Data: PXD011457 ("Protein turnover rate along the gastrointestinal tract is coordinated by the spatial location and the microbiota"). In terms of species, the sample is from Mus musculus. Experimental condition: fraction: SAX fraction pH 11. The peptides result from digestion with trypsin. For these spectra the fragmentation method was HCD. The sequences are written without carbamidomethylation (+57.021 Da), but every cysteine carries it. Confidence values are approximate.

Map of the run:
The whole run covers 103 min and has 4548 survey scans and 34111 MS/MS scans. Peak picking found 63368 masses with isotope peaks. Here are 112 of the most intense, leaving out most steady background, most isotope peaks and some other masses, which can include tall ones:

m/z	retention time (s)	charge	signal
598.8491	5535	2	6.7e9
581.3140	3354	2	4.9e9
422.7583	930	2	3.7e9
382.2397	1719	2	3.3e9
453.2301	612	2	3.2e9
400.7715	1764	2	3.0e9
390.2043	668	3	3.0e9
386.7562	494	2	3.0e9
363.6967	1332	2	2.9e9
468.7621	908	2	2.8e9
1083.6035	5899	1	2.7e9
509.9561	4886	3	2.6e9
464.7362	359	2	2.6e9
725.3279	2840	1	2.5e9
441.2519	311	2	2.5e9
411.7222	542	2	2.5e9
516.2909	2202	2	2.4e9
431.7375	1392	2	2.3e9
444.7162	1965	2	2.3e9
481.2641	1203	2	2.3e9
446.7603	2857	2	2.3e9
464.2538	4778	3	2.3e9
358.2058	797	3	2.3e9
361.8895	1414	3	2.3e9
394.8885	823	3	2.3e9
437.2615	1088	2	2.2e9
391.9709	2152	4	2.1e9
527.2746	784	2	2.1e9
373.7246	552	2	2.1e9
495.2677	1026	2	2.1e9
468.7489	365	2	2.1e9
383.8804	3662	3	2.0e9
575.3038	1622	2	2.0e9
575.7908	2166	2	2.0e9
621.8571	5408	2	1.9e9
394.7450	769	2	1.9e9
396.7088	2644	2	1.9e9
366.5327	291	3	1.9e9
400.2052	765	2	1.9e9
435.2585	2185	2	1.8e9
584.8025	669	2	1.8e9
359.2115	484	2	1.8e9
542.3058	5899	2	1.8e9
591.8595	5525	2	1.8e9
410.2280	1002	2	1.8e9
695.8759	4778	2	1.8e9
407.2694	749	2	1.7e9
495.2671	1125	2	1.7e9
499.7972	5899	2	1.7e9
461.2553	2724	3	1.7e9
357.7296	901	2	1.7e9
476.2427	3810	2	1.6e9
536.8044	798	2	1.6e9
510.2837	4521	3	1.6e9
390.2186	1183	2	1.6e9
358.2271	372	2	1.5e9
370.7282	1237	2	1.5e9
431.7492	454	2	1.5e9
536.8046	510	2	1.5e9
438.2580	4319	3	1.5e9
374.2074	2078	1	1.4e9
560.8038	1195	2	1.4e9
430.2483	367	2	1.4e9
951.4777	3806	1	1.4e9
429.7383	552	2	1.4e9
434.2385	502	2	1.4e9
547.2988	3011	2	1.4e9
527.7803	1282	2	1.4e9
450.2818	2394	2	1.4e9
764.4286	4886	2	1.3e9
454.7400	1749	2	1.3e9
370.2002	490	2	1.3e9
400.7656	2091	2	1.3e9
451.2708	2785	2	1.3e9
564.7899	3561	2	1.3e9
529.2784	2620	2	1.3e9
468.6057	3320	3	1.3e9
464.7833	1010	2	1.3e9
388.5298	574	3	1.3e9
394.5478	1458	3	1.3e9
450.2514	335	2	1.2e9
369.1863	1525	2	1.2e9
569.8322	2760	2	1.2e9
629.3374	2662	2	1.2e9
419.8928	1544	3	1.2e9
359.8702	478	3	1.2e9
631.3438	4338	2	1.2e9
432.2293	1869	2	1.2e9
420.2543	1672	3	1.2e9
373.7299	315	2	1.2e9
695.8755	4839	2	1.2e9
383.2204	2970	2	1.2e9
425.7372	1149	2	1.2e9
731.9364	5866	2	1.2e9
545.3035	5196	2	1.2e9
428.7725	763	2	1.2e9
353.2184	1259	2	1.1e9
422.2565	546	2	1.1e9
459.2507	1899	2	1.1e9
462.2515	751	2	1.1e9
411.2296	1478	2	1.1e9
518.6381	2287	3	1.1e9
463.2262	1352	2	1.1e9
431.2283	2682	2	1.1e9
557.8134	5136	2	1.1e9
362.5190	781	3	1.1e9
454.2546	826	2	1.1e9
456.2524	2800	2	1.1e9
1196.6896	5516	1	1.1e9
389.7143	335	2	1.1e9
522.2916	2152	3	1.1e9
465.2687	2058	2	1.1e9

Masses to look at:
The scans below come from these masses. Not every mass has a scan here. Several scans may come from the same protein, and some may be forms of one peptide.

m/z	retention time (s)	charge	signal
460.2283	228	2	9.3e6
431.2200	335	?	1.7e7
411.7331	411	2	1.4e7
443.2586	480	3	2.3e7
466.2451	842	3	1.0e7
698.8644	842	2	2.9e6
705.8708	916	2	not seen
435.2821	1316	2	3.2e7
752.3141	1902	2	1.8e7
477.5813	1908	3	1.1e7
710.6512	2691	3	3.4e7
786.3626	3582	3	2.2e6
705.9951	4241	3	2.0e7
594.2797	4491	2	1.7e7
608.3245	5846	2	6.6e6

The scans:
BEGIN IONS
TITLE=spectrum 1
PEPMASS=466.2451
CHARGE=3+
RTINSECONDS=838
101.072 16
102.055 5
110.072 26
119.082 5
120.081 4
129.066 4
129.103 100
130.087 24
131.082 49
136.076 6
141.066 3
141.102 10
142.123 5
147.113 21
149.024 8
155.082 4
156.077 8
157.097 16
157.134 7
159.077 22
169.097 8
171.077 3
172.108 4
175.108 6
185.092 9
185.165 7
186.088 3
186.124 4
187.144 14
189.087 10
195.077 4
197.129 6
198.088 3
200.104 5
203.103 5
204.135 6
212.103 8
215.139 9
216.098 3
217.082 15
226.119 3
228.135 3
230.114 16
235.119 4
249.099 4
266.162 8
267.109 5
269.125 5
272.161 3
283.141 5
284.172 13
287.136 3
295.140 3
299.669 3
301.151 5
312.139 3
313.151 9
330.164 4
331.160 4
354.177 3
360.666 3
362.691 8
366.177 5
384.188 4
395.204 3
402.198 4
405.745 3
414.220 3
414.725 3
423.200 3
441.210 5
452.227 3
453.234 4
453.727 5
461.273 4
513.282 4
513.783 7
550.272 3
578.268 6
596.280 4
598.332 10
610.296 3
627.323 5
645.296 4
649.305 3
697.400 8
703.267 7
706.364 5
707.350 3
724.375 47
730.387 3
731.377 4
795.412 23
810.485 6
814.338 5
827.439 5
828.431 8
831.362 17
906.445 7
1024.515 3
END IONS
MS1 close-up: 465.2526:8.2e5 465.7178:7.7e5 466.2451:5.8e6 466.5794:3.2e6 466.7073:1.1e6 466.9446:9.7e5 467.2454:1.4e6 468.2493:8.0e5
Likeliest peptide: SAITTQAPNTQHK [very high]
Annotated peaks: 129.103 y1-H2O, 131.082 a2, 724.375 y6, 110.072 imm(H), 130.087 y1-NH3, 795.412 y7, 159.077 b2, 147.113 y1, 101.072 imm(Q), 284.172 y2, 313.151 internal PNT, 362.691 y6(2+), 266.162 y2-H2O, 906.445 y8-NH3, 578.268 internal PNTQH, 283.141 internal APN, 301.151 internal TQA, 441.210 internal PNTQ, 706.364 y6-H2O, 627.323 y5, 453.727 y8-NH3(2+), 402.198 internal TTQA, 453.234 y8-H2O(2+), 513.282 y4, 384.188 internal APNT, 331.160 internal TTQ, 707.350 y6-NH3, 295.140 internal PNT-H2O, 354.177 y6-NH3(2+), 141.066 b2-H2O, 272.161 b3, 395.204 y3-NH3, 1024.515 y9, 610.296 y5-NH3

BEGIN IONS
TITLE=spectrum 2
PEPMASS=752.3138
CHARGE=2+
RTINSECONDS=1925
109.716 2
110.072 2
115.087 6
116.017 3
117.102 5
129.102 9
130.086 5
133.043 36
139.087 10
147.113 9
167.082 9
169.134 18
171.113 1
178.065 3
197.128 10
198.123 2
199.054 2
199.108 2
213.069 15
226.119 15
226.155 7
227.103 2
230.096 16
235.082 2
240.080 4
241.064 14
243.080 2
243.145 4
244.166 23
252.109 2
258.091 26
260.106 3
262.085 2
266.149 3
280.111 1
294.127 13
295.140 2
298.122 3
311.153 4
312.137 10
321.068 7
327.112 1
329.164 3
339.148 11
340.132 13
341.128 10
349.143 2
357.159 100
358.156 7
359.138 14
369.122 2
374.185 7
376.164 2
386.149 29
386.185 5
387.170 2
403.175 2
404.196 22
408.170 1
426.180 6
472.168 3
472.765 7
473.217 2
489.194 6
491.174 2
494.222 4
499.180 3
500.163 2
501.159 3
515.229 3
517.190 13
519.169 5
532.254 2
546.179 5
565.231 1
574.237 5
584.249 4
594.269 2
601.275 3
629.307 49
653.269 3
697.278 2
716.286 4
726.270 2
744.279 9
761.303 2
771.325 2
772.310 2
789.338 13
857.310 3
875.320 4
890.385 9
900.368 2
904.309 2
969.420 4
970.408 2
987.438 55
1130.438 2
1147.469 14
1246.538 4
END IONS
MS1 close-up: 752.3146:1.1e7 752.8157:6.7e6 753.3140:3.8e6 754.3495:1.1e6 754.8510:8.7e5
Likeliest peptide: CPVCPTCPQCPK [very high]
Annotated peaks: 357.159 b3, 987.438 y8, 629.307 y5, 133.043 a1, 386.149 internal CPQ, 258.091 b2, 244.166 y2, 404.196 y3, 169.134 internal PV-CO, 230.096 a2, 226.119 internal PQ, 359.138 internal CPT, 1147.469 y9, 789.338 y6, 517.190 b4, 339.148 b3-H2O, 197.128 internal PV, 341.128 internal CPT-H2O, 129.102 y1-H2O, 147.113 y1, 744.279 internal PTCPQC, 890.385 y7, 226.155 y2-H2O, 489.194 a4, 546.179 internal CPQC, 574.237 y9(2+), 386.185 y3-H2O, 519.169 internal CPTC, 130.086 y1-NH3, 875.320 b7, 240.080 b2-H2O, 584.249 internal PTCPQ, 1246.538 y10, 494.222 y8(2+), 969.420 y8-H2O, 260.106 internal VC, 857.310 b7-H2O, 329.164 a3, 499.180 b4-H2O, 515.229 y4-NH3, 262.085 internal TC, 970.408 y8-NH3, 697.278 b6-H2O, 199.108 internal PT, 387.170 y3-NH3, 532.254 y4, 1130.438 y9-NH3, 198.123 internal PQ-CO, 772.310 y6-NH3, 565.231 y9-H2O(2+), 171.113 internal PT-CO

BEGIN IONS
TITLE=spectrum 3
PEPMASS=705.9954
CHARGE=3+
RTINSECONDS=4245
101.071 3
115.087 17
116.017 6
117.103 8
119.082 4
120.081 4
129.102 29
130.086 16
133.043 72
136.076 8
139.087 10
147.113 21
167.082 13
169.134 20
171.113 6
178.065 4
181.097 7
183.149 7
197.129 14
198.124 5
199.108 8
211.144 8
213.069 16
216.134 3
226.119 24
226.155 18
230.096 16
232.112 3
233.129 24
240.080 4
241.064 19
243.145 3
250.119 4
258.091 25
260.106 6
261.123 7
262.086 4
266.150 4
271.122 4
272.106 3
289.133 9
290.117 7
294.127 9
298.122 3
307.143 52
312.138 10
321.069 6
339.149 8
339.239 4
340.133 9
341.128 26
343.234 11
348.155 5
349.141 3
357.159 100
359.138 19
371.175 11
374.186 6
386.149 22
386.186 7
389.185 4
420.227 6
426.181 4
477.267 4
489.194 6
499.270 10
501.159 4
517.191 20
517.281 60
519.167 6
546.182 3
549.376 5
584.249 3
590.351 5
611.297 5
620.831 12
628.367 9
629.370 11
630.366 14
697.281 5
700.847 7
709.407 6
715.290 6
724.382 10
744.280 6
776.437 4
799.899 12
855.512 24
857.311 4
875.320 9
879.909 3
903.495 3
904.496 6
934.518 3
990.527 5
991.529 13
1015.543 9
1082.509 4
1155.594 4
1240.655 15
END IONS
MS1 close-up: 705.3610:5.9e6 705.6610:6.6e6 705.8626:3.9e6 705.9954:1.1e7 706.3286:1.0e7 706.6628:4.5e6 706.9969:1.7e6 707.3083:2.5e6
Likeliest peptide: CPVCPTCPQCPKLPLCK with an M+1 precursor [very high]
Annotated peaks: 357.159 b3, 133.043 a1, 517.281 y4, 307.143 y2, 129.102 y1-H2O, 341.128 internal CPT-H2O, 258.091 b2, 855.512 y7, 226.119 internal PQ, 386.149 internal CPQ, 147.113 y1, 169.134 internal PV-CO, 517.191 b4, 359.138 internal CPT, 226.155 internal PK, 230.096 a2, 130.086 y1-NH3, 1240.655 y10, 630.366 y5, 197.129 internal PV, 799.899 y13(2+), 620.831 y10(2+), 371.175 internal PLC, 499.270 y4-H2O, 724.382 internal PQCPKL, 875.320 b7, 289.133 y2-H2O, 1015.543 y8, 339.149 b3-H2O, 211.144 internal LP, 199.108 internal PT, 290.117 y2-NH3, 183.149 internal LP-CO, 181.097 internal PT-H2O, 700.847 y11(2+), 386.186 internal CPK, 260.106 internal VC, 519.167 internal CPTC, 489.194 a4, 171.113 internal PT-CO, 715.290 b6, 744.280 internal PTCPQC, 420.227 y3, 709.407 internal PKLPLC, 611.297 internal PQCPK, 697.281 b6-H2O, 198.124 internal PQ-CO, 549.376 internal PKLPL, 240.080 b2-H2O, 262.086 internal TC, 857.311 b7-H2O, 339.239 internal PKL, 232.112 internal VC-CO, 879.909 y14(2+), 584.249 internal PTCPQ, 101.071 imm(Q), 546.182 internal CPQC

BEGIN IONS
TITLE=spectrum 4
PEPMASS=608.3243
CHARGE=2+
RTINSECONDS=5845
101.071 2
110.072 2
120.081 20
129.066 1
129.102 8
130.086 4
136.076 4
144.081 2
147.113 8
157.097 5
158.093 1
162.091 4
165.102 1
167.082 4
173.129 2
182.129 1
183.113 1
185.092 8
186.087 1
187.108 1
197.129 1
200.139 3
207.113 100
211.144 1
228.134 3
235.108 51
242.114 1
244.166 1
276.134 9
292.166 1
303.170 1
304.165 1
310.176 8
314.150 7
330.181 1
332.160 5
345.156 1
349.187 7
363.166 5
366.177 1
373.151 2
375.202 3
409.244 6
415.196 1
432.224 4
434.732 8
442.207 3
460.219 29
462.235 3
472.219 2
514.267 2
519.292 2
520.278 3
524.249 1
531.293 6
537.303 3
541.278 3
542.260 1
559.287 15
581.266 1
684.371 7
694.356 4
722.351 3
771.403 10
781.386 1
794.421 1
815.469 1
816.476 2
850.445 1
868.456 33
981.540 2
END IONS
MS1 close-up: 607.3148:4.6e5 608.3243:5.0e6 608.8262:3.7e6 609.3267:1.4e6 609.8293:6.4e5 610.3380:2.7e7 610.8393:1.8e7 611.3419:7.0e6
Likeliest peptide: SFIPSFQVYK [very high]
Annotated peaks: 207.113 a2, 235.108 b2, 868.456 y7, 460.219 internal PSFQ, 120.081 imm(F), 559.287 internal PSFQV, 771.403 y6, 276.134 internal FQ, 129.102 y1-H2O, 434.732 y7(2+), 147.113 y1, 310.176 y2, 185.092 internal PS, 314.150 internal PSF-H2O, 684.371 y5, 409.244 y3, 332.160 internal PSF, 363.166 internal SFQ, 157.097 internal PS-CO, 130.086 y1-NH3, 136.076 imm(Y), 167.082 internal PS-H2O, 228.134 internal QV, 375.202 internal FQV, 537.303 y4, 722.351 internal PSFQVY, 520.278 y4-NH3, 462.235 internal SFQV, 200.139 internal QV-CO, 101.071 imm(Q), 981.540 y8, 519.292 y4-H2O, 514.267 b5-H2O, 330.181 b3-H2O, 850.445 y7-H2O, 211.144 internal IP, 292.166 y2-H2O, 345.156 internal SFQ-H2O

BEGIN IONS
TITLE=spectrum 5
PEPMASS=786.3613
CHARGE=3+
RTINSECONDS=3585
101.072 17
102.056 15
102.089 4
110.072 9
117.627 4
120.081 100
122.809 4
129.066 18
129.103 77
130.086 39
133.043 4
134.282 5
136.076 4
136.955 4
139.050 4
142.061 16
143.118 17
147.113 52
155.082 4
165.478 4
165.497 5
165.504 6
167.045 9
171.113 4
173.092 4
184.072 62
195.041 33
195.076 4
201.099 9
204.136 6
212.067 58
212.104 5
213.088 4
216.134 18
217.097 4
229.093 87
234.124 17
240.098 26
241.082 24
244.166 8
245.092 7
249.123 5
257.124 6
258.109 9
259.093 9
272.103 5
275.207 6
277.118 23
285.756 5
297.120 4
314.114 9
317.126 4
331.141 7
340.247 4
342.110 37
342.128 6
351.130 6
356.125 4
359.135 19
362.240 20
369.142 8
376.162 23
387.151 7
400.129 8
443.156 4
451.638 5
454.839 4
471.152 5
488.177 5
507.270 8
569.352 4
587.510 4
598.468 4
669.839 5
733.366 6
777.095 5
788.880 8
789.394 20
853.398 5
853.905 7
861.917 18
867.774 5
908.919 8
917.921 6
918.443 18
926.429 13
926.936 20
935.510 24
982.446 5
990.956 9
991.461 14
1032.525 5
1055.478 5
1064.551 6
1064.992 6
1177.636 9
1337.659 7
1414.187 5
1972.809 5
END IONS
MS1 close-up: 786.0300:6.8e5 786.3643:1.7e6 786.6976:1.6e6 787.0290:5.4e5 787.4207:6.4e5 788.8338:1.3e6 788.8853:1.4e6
Likeliest peptide: NNFEEEQQCLESCRGISKK with an M+1 precursor [very high]
Annotated peaks: 120.081 imm(F), 229.093 b2, 129.103 y1-H2O, 212.067 b2-NH3, 147.113 y1, 130.086 y1-NH3, 240.098 internal EQ-H2O, 935.510 y8, 241.082 internal EE-H2O, 376.162 b3, 277.118 internal FE, 362.240 y3, 926.936 y15(2+) M+1, 359.135 b3-NH3, 861.917 y14(2+), 216.134 internal SK, 143.118 internal GI-CO, 101.072 imm(Q), 102.056 imm(E), 991.461 y16(2+) M+1, 926.429 y15(2+), 1177.636 y10, 201.099 a2, 990.956 y16(2+), 258.109 internal EQ, 259.093 internal EE, 369.142 internal EEQ-H2O, 788.880 y13-NH3(2+), 387.151 internal EEQ, 1337.659 y11, 853.905 y14-NH3(2+) M+1, 257.124 internal QQ, 733.366 y12(2+), 1064.551 y9, 275.207 y2, 917.921 y15-NH3(2+), 249.123 internal FE-CO, 853.398 y14-NH3(2+), 982.446 y16-NH3(2+), 488.177 b4-NH3, 171.113 internal GI, 133.043 imm(C(cam))

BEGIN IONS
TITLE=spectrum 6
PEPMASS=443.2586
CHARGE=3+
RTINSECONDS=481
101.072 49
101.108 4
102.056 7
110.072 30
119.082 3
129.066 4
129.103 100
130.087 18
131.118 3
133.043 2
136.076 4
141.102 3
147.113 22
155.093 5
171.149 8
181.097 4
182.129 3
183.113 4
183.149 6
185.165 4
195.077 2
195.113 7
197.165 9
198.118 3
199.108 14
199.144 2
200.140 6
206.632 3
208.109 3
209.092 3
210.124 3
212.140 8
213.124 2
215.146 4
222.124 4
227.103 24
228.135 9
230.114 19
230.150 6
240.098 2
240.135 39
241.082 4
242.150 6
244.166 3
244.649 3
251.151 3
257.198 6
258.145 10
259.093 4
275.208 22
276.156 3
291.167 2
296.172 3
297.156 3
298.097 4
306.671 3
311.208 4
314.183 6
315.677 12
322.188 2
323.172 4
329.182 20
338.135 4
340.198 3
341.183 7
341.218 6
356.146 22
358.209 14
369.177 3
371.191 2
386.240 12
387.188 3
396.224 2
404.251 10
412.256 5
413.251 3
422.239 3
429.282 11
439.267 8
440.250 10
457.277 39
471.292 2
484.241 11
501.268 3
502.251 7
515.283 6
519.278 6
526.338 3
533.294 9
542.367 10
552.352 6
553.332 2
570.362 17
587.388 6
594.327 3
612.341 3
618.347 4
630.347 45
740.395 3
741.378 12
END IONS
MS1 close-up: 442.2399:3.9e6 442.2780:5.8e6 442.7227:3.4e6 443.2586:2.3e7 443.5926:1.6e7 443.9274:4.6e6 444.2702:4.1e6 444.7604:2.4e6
Likeliest peptide: KTQVLQPEEKK [very high]
Annotated peaks: 129.103 y1-H2O, 101.072 imm(Q), 630.347 y5, 457.277 b4, 147.113 y1, 356.146 internal PEE, 275.208 y2, 329.182 internal TQV, 130.087 y1-NH3, 570.362 b5, 358.209 b3, 386.240 y3-H2O, 315.677 y5(2+), 741.378 y6-NH3, 429.282 a4, 484.241 internal PEEK, 404.251 y3, 258.145 y4-H2O(2+), 542.367 a5, 440.250 b4-NH3, 533.294 y4, 212.140 b2-H2O, 439.267 b4-H2O, 102.056 imm(E), 341.183 b3-NH3, 341.218 internal QVL, 515.283 y4-H2O, 257.198 y2-H2O, 230.150 b2, 552.352 b5-H2O, 338.135 internal PEE-H2O, 101.108 a1, 387.188 internal EEK, 306.671 y5-H2O(2+), 740.395 y6-H2O, 340.198 b3-H2O, 612.341 y5-H2O, 369.177 internal EEK-H2O, 553.332 b5-NH3, 213.124 b2-NH3, 371.191 y6-NH3(2+)

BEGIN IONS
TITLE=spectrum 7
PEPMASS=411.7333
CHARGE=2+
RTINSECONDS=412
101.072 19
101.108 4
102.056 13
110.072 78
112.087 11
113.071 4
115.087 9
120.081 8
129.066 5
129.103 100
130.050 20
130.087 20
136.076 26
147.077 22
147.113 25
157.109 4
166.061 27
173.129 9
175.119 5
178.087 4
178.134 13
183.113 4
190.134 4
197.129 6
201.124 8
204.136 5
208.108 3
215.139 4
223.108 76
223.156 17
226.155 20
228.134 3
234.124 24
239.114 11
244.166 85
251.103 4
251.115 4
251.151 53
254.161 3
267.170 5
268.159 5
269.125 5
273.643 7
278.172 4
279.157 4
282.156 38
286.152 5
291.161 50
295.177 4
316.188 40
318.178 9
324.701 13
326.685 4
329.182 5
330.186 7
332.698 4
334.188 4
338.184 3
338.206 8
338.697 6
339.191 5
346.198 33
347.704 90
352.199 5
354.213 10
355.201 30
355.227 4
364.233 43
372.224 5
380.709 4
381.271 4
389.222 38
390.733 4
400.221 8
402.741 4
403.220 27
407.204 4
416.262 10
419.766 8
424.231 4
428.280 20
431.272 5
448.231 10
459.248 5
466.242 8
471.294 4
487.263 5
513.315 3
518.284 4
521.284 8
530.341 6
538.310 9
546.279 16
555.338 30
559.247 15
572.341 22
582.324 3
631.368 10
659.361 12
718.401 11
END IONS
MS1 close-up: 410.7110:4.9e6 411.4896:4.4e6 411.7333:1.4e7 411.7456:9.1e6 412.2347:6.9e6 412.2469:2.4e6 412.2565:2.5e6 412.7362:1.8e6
Likeliest peptide: unknown

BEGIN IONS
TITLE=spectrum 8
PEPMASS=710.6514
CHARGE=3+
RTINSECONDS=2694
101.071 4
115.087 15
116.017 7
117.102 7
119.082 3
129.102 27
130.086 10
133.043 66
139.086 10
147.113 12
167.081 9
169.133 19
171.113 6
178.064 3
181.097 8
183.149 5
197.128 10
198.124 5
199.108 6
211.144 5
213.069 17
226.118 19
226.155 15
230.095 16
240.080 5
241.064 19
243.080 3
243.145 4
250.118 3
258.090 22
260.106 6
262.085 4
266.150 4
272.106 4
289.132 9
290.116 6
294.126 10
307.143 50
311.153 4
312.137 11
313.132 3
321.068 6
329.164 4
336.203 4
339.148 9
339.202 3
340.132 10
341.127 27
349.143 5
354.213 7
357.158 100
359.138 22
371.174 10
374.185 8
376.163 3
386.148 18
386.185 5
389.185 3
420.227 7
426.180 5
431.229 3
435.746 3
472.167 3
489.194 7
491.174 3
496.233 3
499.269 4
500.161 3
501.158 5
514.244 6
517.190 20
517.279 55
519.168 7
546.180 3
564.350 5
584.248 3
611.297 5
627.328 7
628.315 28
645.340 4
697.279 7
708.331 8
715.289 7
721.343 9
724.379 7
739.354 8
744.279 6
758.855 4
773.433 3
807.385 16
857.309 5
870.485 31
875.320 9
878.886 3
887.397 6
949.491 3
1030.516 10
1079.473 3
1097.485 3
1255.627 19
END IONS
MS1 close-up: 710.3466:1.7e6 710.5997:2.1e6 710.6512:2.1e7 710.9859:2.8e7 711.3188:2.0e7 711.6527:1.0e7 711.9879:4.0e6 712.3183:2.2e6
Against scan 2, the neutral mass is about 626.32 Da heavier. The peaks in common include that scan's b2, b3, b4, b7 and y1. Moved by the same mass, divided by the ion's charge: that scan's y2 to 870.485 (y7 here), y3 to 1030.516 (y8 here), y5 to 1255.627 (y10 here), y8(2+) to 807.385 (y13(2+) here), y9(2+) to 887.397 (y14(2+) here).
Likeliest peptide: CPVCPTCPQCPKQPLCK [very high]
Annotated peaks: 357.158 b3, 133.043 a1, 517.279 y4, 307.143 y2, 870.485 y7, 628.315 y10(2+), 341.127 internal CPT-H2O, 129.102 y1-H2O, 258.090 b2, 359.138 internal CPT, 517.190 b4, 226.118 internal PQ, 1255.627 y10, 169.133 internal PV-CO, 386.148 internal CPQ, 807.385 y13(2+), 230.095 a2, 226.155 internal PK, 147.113 y1, 1030.516 y8, 130.086 y1-NH3, 371.174 internal PLC, 197.128 internal PV, 875.320 b7, 339.148 b3-H2O, 289.132 y2-H2O, 739.354 internal PQCPKQ, 708.331 y11(2+), 181.097 internal PT-H2O, 697.279 b6-H2O, 519.168 internal CPTC, 354.213 internal PKQ, 715.289 b6, 724.379 internal PKQPLC, 420.227 y3, 489.194 a4, 199.108 internal PT, 744.279 internal PTCPQC, 290.116 y2-NH3, 260.106 internal VC, 171.113 internal PT-CO, 887.397 y14(2+), 514.244 internal QCPK, 183.149 internal PL-CO, 386.185 internal CPK, 611.297 internal PQCPK, 198.124 internal PQ-CO, 211.144 internal PL, 857.309 b7-H2O, 240.080 b2-H2O, 564.350 internal PKQPL, 758.855 y12(2+), 645.340 y5, 329.164 a3, 101.071 imm(Q), 262.085 internal TC, 499.269 y4-H2O, 773.433 y6, 435.746 y7(2+), 584.248 internal PTCPQ, 546.180 internal CPQC, 339.202 internal QPL, 878.886 y14-NH3(2+)

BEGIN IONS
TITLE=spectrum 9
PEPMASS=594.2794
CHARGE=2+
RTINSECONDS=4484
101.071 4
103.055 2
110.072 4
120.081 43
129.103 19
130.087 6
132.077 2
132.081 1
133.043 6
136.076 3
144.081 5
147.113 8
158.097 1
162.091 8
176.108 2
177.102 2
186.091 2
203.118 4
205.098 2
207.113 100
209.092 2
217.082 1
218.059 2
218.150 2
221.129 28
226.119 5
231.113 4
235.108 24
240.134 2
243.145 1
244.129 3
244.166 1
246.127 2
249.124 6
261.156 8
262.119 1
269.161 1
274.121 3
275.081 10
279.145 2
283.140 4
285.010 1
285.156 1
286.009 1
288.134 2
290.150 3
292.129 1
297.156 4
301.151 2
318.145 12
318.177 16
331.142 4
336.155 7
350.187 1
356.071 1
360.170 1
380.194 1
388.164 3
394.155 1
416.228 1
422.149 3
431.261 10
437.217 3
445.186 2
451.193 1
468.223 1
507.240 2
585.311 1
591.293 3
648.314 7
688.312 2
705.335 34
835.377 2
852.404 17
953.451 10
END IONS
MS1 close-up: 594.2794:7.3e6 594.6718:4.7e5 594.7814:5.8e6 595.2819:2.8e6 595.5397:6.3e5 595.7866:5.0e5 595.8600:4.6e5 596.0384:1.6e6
Likeliest peptide: SFTFGGCLGNK [very high]
Annotated peaks: 207.113 a2, 120.081 imm(F), 705.335 y7, 221.129 internal FT-CO, 235.108 b2, 129.103 y1-H2O, 852.404 y8, 318.177 y3, 318.145 b3-H2O, 275.081 internal GGC, 953.451 y9, 431.261 y4, 147.113 y1, 261.156 y2, 648.314 y6, 336.155 b3, 130.087 y1-NH3, 249.124 internal FT, 133.043 imm(C(cam)), 231.113 internal FT-H2O, 331.142 internal GCL, 274.121 internal CL, 388.164 internal GGCL, 591.293 y5, 244.129 y2-NH3, 422.149 internal FGGC, 218.059 internal GC, 445.186 internal CLGN, 246.127 internal CL-CO, 205.098 internal FG, 688.312 y7-NH3, 177.102 internal FG-CO, 301.151 y3-NH3, 835.377 y8-NH3, 262.119 internal FGG, 243.145 y2-H2O, 468.223 y9-H2O(2+), 285.156 internal LGN

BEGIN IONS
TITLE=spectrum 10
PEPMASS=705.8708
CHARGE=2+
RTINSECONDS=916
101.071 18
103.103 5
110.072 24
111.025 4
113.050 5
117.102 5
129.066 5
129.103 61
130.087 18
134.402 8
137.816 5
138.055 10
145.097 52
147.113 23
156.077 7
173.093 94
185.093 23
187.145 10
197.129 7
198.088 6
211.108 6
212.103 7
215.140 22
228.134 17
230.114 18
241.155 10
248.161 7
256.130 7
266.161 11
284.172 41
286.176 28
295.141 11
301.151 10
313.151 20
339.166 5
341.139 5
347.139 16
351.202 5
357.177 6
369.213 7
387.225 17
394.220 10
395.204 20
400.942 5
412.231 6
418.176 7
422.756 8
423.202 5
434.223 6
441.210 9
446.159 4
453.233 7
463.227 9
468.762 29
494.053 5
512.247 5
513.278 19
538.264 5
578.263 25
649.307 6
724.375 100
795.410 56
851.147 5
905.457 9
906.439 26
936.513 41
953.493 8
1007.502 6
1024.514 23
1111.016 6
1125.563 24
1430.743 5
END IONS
Likeliest peptide: TAITTQAPNTQHK [very high]
Annotated peaks: 724.375 y6, 173.093 b2, 129.103 y1-H2O, 795.410 y7, 145.097 a2, 284.172 y2, 286.176 b3, 906.439 y8-NH3, 1125.563 y10, 110.072 imm(H), 1024.514 y9, 147.113 y1, 215.140 internal IT, 313.151 internal PNT, 395.204 y3-NH3, 513.278 y4, 230.114 internal TQ, 101.071 imm(Q), 130.087 y1-NH3, 387.225 b4, 266.161 y2-H2O, 295.141 internal PNT-H2O, 301.151 internal TQA, 394.220 y3-H2O, 187.145 internal IT-CO, 441.210 internal PNTQ, 905.457 y8-H2O, 197.129 internal IT-H2O, 212.103 internal PN, 369.213 b4-H2O, 453.233 y8-H2O(2+), 412.231 y3

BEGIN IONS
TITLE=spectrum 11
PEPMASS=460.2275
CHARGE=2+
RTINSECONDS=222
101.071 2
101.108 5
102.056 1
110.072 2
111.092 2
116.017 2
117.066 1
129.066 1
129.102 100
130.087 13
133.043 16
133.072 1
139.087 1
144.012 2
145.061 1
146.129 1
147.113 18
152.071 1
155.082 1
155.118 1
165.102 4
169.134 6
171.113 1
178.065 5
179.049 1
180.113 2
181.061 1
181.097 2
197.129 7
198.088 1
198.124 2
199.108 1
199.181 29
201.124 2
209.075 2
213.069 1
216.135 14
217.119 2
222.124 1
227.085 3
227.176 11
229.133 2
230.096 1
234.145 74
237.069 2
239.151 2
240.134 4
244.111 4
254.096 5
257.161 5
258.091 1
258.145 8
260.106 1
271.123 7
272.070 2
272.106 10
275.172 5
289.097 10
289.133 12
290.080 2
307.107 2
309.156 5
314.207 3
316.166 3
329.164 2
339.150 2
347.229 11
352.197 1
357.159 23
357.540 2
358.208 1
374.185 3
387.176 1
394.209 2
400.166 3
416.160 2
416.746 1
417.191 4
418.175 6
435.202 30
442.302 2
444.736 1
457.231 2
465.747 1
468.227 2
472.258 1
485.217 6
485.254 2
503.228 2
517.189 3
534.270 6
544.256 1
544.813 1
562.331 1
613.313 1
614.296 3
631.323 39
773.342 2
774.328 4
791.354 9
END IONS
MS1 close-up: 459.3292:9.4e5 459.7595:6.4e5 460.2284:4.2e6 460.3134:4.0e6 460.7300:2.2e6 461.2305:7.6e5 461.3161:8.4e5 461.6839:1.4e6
Likeliest peptide: KCPVCQK [very high]
Annotated peaks: 129.102 y1-H2O, 631.323 y5, 435.202 y3, 357.159 internal CPV, 147.113 y1, 133.043 imm(C(cam)), 130.087 y1-NH3, 289.133 b2, 272.106 b2-NH3, 791.354 y6, 258.145 y2-NH3, 271.123 b2-H2O, 534.270 y4, 418.175 y3-NH3, 485.217 internal PVCQ, 101.108 a1, 257.161 y2-H2O, 275.172 y2, 774.328 y6-NH3, 417.191 y3-H2O, 614.296 y5-NH3, 316.166 y5(2+), 517.189 internal CPVC, 468.227 b4-NH3, 101.071 imm(Q), 773.342 b6, 485.254 b4, 387.176 b6(2+)

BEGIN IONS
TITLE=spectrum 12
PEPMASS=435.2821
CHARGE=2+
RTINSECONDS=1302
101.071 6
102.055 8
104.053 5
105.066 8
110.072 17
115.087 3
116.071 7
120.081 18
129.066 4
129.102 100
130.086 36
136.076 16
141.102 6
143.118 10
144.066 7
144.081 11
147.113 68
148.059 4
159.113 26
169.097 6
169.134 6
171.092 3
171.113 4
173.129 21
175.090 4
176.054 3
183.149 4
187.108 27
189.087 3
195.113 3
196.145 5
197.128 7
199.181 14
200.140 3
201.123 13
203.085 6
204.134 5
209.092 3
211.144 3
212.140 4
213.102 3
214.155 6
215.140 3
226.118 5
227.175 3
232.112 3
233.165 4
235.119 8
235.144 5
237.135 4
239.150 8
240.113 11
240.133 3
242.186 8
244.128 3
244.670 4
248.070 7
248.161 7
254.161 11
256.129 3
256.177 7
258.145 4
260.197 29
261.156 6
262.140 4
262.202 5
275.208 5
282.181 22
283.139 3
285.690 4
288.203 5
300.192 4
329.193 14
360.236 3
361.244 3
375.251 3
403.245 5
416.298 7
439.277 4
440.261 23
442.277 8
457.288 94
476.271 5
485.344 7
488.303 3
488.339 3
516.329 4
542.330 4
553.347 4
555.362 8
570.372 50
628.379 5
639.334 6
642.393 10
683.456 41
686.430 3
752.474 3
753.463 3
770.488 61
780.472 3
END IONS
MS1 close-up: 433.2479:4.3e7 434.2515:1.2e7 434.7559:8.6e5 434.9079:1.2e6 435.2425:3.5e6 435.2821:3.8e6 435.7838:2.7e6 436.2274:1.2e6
Likeliest peptide: VSIIPRGK [very high]
Annotated peaks: 129.102 y1-H2O, 457.288 y4, 147.113 y1, 770.488 y7, 570.372 y5, 683.456 y6, 130.086 y1-NH3, 187.108 b2, 159.113 a2, 440.261 y4-NH3, 282.181 b3-H2O, 173.129 internal SI-CO, 199.181 internal II-CO, 201.123 internal SI, 254.161 internal PR, 169.097 b2-H2O, 204.134 y2, 285.690 y5(2+), 300.192 b3, 439.277 y4-H2O, 553.347 y5-NH3, 183.149 internal IP-CO, 227.175 internal II, 211.144 internal IP, 753.463 y7-NH3, 360.236 y3, 752.474 y7-H2O

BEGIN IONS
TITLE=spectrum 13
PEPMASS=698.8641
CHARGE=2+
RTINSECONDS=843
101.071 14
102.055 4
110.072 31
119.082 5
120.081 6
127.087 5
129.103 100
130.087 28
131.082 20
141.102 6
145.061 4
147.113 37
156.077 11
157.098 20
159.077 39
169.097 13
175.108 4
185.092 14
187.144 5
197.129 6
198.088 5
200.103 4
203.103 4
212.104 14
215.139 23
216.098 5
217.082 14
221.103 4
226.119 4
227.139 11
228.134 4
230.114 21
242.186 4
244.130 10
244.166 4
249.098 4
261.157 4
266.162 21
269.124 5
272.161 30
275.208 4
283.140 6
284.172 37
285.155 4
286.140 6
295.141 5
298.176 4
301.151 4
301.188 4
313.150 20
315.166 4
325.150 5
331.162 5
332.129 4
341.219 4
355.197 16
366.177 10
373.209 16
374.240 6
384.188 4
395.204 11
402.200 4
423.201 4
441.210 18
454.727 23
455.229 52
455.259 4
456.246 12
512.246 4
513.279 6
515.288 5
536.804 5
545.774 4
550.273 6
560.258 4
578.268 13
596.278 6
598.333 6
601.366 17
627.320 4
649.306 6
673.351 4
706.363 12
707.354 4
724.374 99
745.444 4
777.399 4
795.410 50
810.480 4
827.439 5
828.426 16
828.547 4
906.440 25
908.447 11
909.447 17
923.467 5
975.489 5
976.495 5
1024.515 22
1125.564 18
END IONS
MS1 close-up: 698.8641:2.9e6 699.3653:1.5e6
The same neutral mass as scan 1, in a different charge state and at about the same time. The peaks in common include scan 1's b3, y1, y2, y4, y5, y6, y7 and y9.
Likeliest peptide: SAITTQAPNTQHK [very high]
Annotated peaks: 129.103 y1-H2O, 724.374 y6, 795.410 y7, 159.077 b2, 284.172 y2, 147.113 y1, 110.072 imm(H), 272.161 b3, 130.087 y1-NH3, 906.440 y8-NH3, 215.139 internal IT, 1024.515 y9, 266.162 y2-H2O, 230.114 internal TQ, 313.150 internal PNT, 131.082 a2, 1125.564 y10, 441.210 internal PNTQ, 355.197 b4-H2O, 373.209 b4, 101.071 imm(Q), 185.092 internal TT-H2O, 212.104 internal PN, 578.268 internal PNTQH, 169.097 internal AP, 456.246 b5-H2O, 706.363 y6-H2O, 395.204 y3-NH3, 197.129 internal IT-H2O, 283.140 internal APN, 141.102 internal AP-CO, 513.279 y4, 198.088 internal NT-H2O, 295.141 internal PNT-H2O, 923.467 y8, 216.098 internal NT, 187.144 internal IT-CO, 331.162 internal TTQ, 627.320 y5, 244.166 a3, 402.200 internal TTQA, 777.399 y7-H2O, 200.103 internal QA, 707.354 y6-NH3, 673.351 b7, 301.151 internal TQA, 175.108 internal TT-CO, 384.188 internal APNT, 203.103 internal TT

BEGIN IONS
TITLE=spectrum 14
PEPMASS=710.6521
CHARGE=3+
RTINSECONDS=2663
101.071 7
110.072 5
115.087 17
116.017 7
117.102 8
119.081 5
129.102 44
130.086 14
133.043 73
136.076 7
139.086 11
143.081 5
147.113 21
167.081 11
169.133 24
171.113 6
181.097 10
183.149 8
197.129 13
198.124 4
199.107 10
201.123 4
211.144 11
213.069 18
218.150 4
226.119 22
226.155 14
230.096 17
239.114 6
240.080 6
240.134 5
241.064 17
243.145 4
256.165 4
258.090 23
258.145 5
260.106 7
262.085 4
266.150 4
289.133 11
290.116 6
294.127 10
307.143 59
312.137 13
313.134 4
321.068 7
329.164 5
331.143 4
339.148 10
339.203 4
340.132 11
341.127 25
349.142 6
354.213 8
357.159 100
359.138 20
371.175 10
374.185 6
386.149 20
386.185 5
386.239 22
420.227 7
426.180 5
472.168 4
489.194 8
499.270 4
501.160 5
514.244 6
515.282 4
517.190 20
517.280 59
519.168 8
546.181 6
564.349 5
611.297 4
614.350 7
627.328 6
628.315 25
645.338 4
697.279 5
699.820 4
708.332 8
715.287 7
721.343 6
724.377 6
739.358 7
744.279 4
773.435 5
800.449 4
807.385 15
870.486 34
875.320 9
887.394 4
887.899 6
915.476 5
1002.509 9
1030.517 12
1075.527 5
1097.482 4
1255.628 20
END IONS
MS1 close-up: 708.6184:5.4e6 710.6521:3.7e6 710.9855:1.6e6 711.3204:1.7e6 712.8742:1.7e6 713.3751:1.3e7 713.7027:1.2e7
The same precursor as scan 8. Recurring here: scan 8's y6, y7, y8, y10, y10(2+), y11(2+), y13(2+) and y14(2+).
Likeliest peptide: CPVCPTCPQCPKQPLCK [very high]
Annotated peaks: 357.159 b3, 133.043 a1, 307.143 y2, 517.280 y4, 129.102 y1-H2O, 870.486 y7, 628.315 y10(2+), 341.127 internal CPT-H2O, 169.133 internal PV-CO, 258.090 b2, 226.119 internal PQ, 147.113 y1, 1255.628 y10, 386.149 internal CPQ, 359.138 internal CPT, 517.190 b4, 230.096 a2, 807.385 y13(2+), 226.155 internal PK, 130.086 y1-NH3, 197.129 internal PV, 1030.517 y8, 289.133 y2-H2O, 211.144 internal PL, 339.148 b3-H2O, 181.097 internal PT-H2O, 199.107 internal PT, 371.175 internal PLC, 875.320 b7, 183.149 internal PL-CO, 708.332 y11(2+), 354.213 internal PKQ, 519.168 internal CPTC, 489.194 a4, 420.227 y3, 739.358 internal PQCPKQ, 260.106 internal VC, 715.287 b6, 101.071 imm(Q), 171.113 internal PT-CO, 514.244 internal QCPK, 887.899 y14(2+) M+1, 724.377 internal PKQPLC, 290.116 y2-NH3, 240.080 b2-H2O, 546.181 internal CPQC, 773.435 y6, 564.349 internal PKQPL, 697.279 b6-H2O, 386.185 internal CPK, 329.164 a3, 262.085 internal TC, 499.270 y4-H2O, 744.279 internal PTCPQC, 339.203 internal QPL, 887.394 y14(2+), 611.297 internal PQCPK, 645.338 y5, 198.124 internal PQ-CO, 699.820 y11-NH3(2+)

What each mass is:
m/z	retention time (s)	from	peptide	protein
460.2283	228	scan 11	KCPVCQK	Defa39
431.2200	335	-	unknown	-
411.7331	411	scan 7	unknown	-
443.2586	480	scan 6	KTQVLQPEEKK	Afg3l2
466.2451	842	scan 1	SAITTQAPNTQHK	Defa39
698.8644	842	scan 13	SAITTQAPNTQHK	Defa39
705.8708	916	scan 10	TAITTQAPNTQHK	a variant or close relative of Defa39
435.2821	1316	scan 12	VSIIPRGK	Afg3l2 (or a close relative)
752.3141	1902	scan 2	CPVCPTCPQCPK	Defa39
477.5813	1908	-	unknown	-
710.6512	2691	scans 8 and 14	CPVCPTCPQCPKQPLCK	a variant or close relative of Defa39
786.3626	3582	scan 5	NNFEEEQQCLESCRGISKK with an M+1 precursor	Spint1
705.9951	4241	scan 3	CPVCPTCPQCPKLPLCK with an M+1 precursor	Defa39
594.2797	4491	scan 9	SFTFGGCLGNK	Spint1
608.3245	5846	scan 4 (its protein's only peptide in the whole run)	SFIPSFQVYK	Sec16b (rests on one peptide)

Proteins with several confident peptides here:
- Scans 1, 2, 3, 8, 10, 11, 13 and 14: 6 peptides of CRS1C-3 (Defa39, Q9D848) or of its close relatives.
- Scans 5 and 9: 2 peptides of Kunitz-type protease inhibitor 1 (Spint1, Q9R097). These scans cover residues 271-281 and 407-425 of its 507 residues.
- Scans 6 and 12: 2 peptides of Mitochondrial inner membrane m-AAA protease component AFG3L2 (Afg3l2, Q8JZQ2). These scans cover residues 558-568 and 593-600 of its 802 residues. 1 of the peptides could also come from a close relative.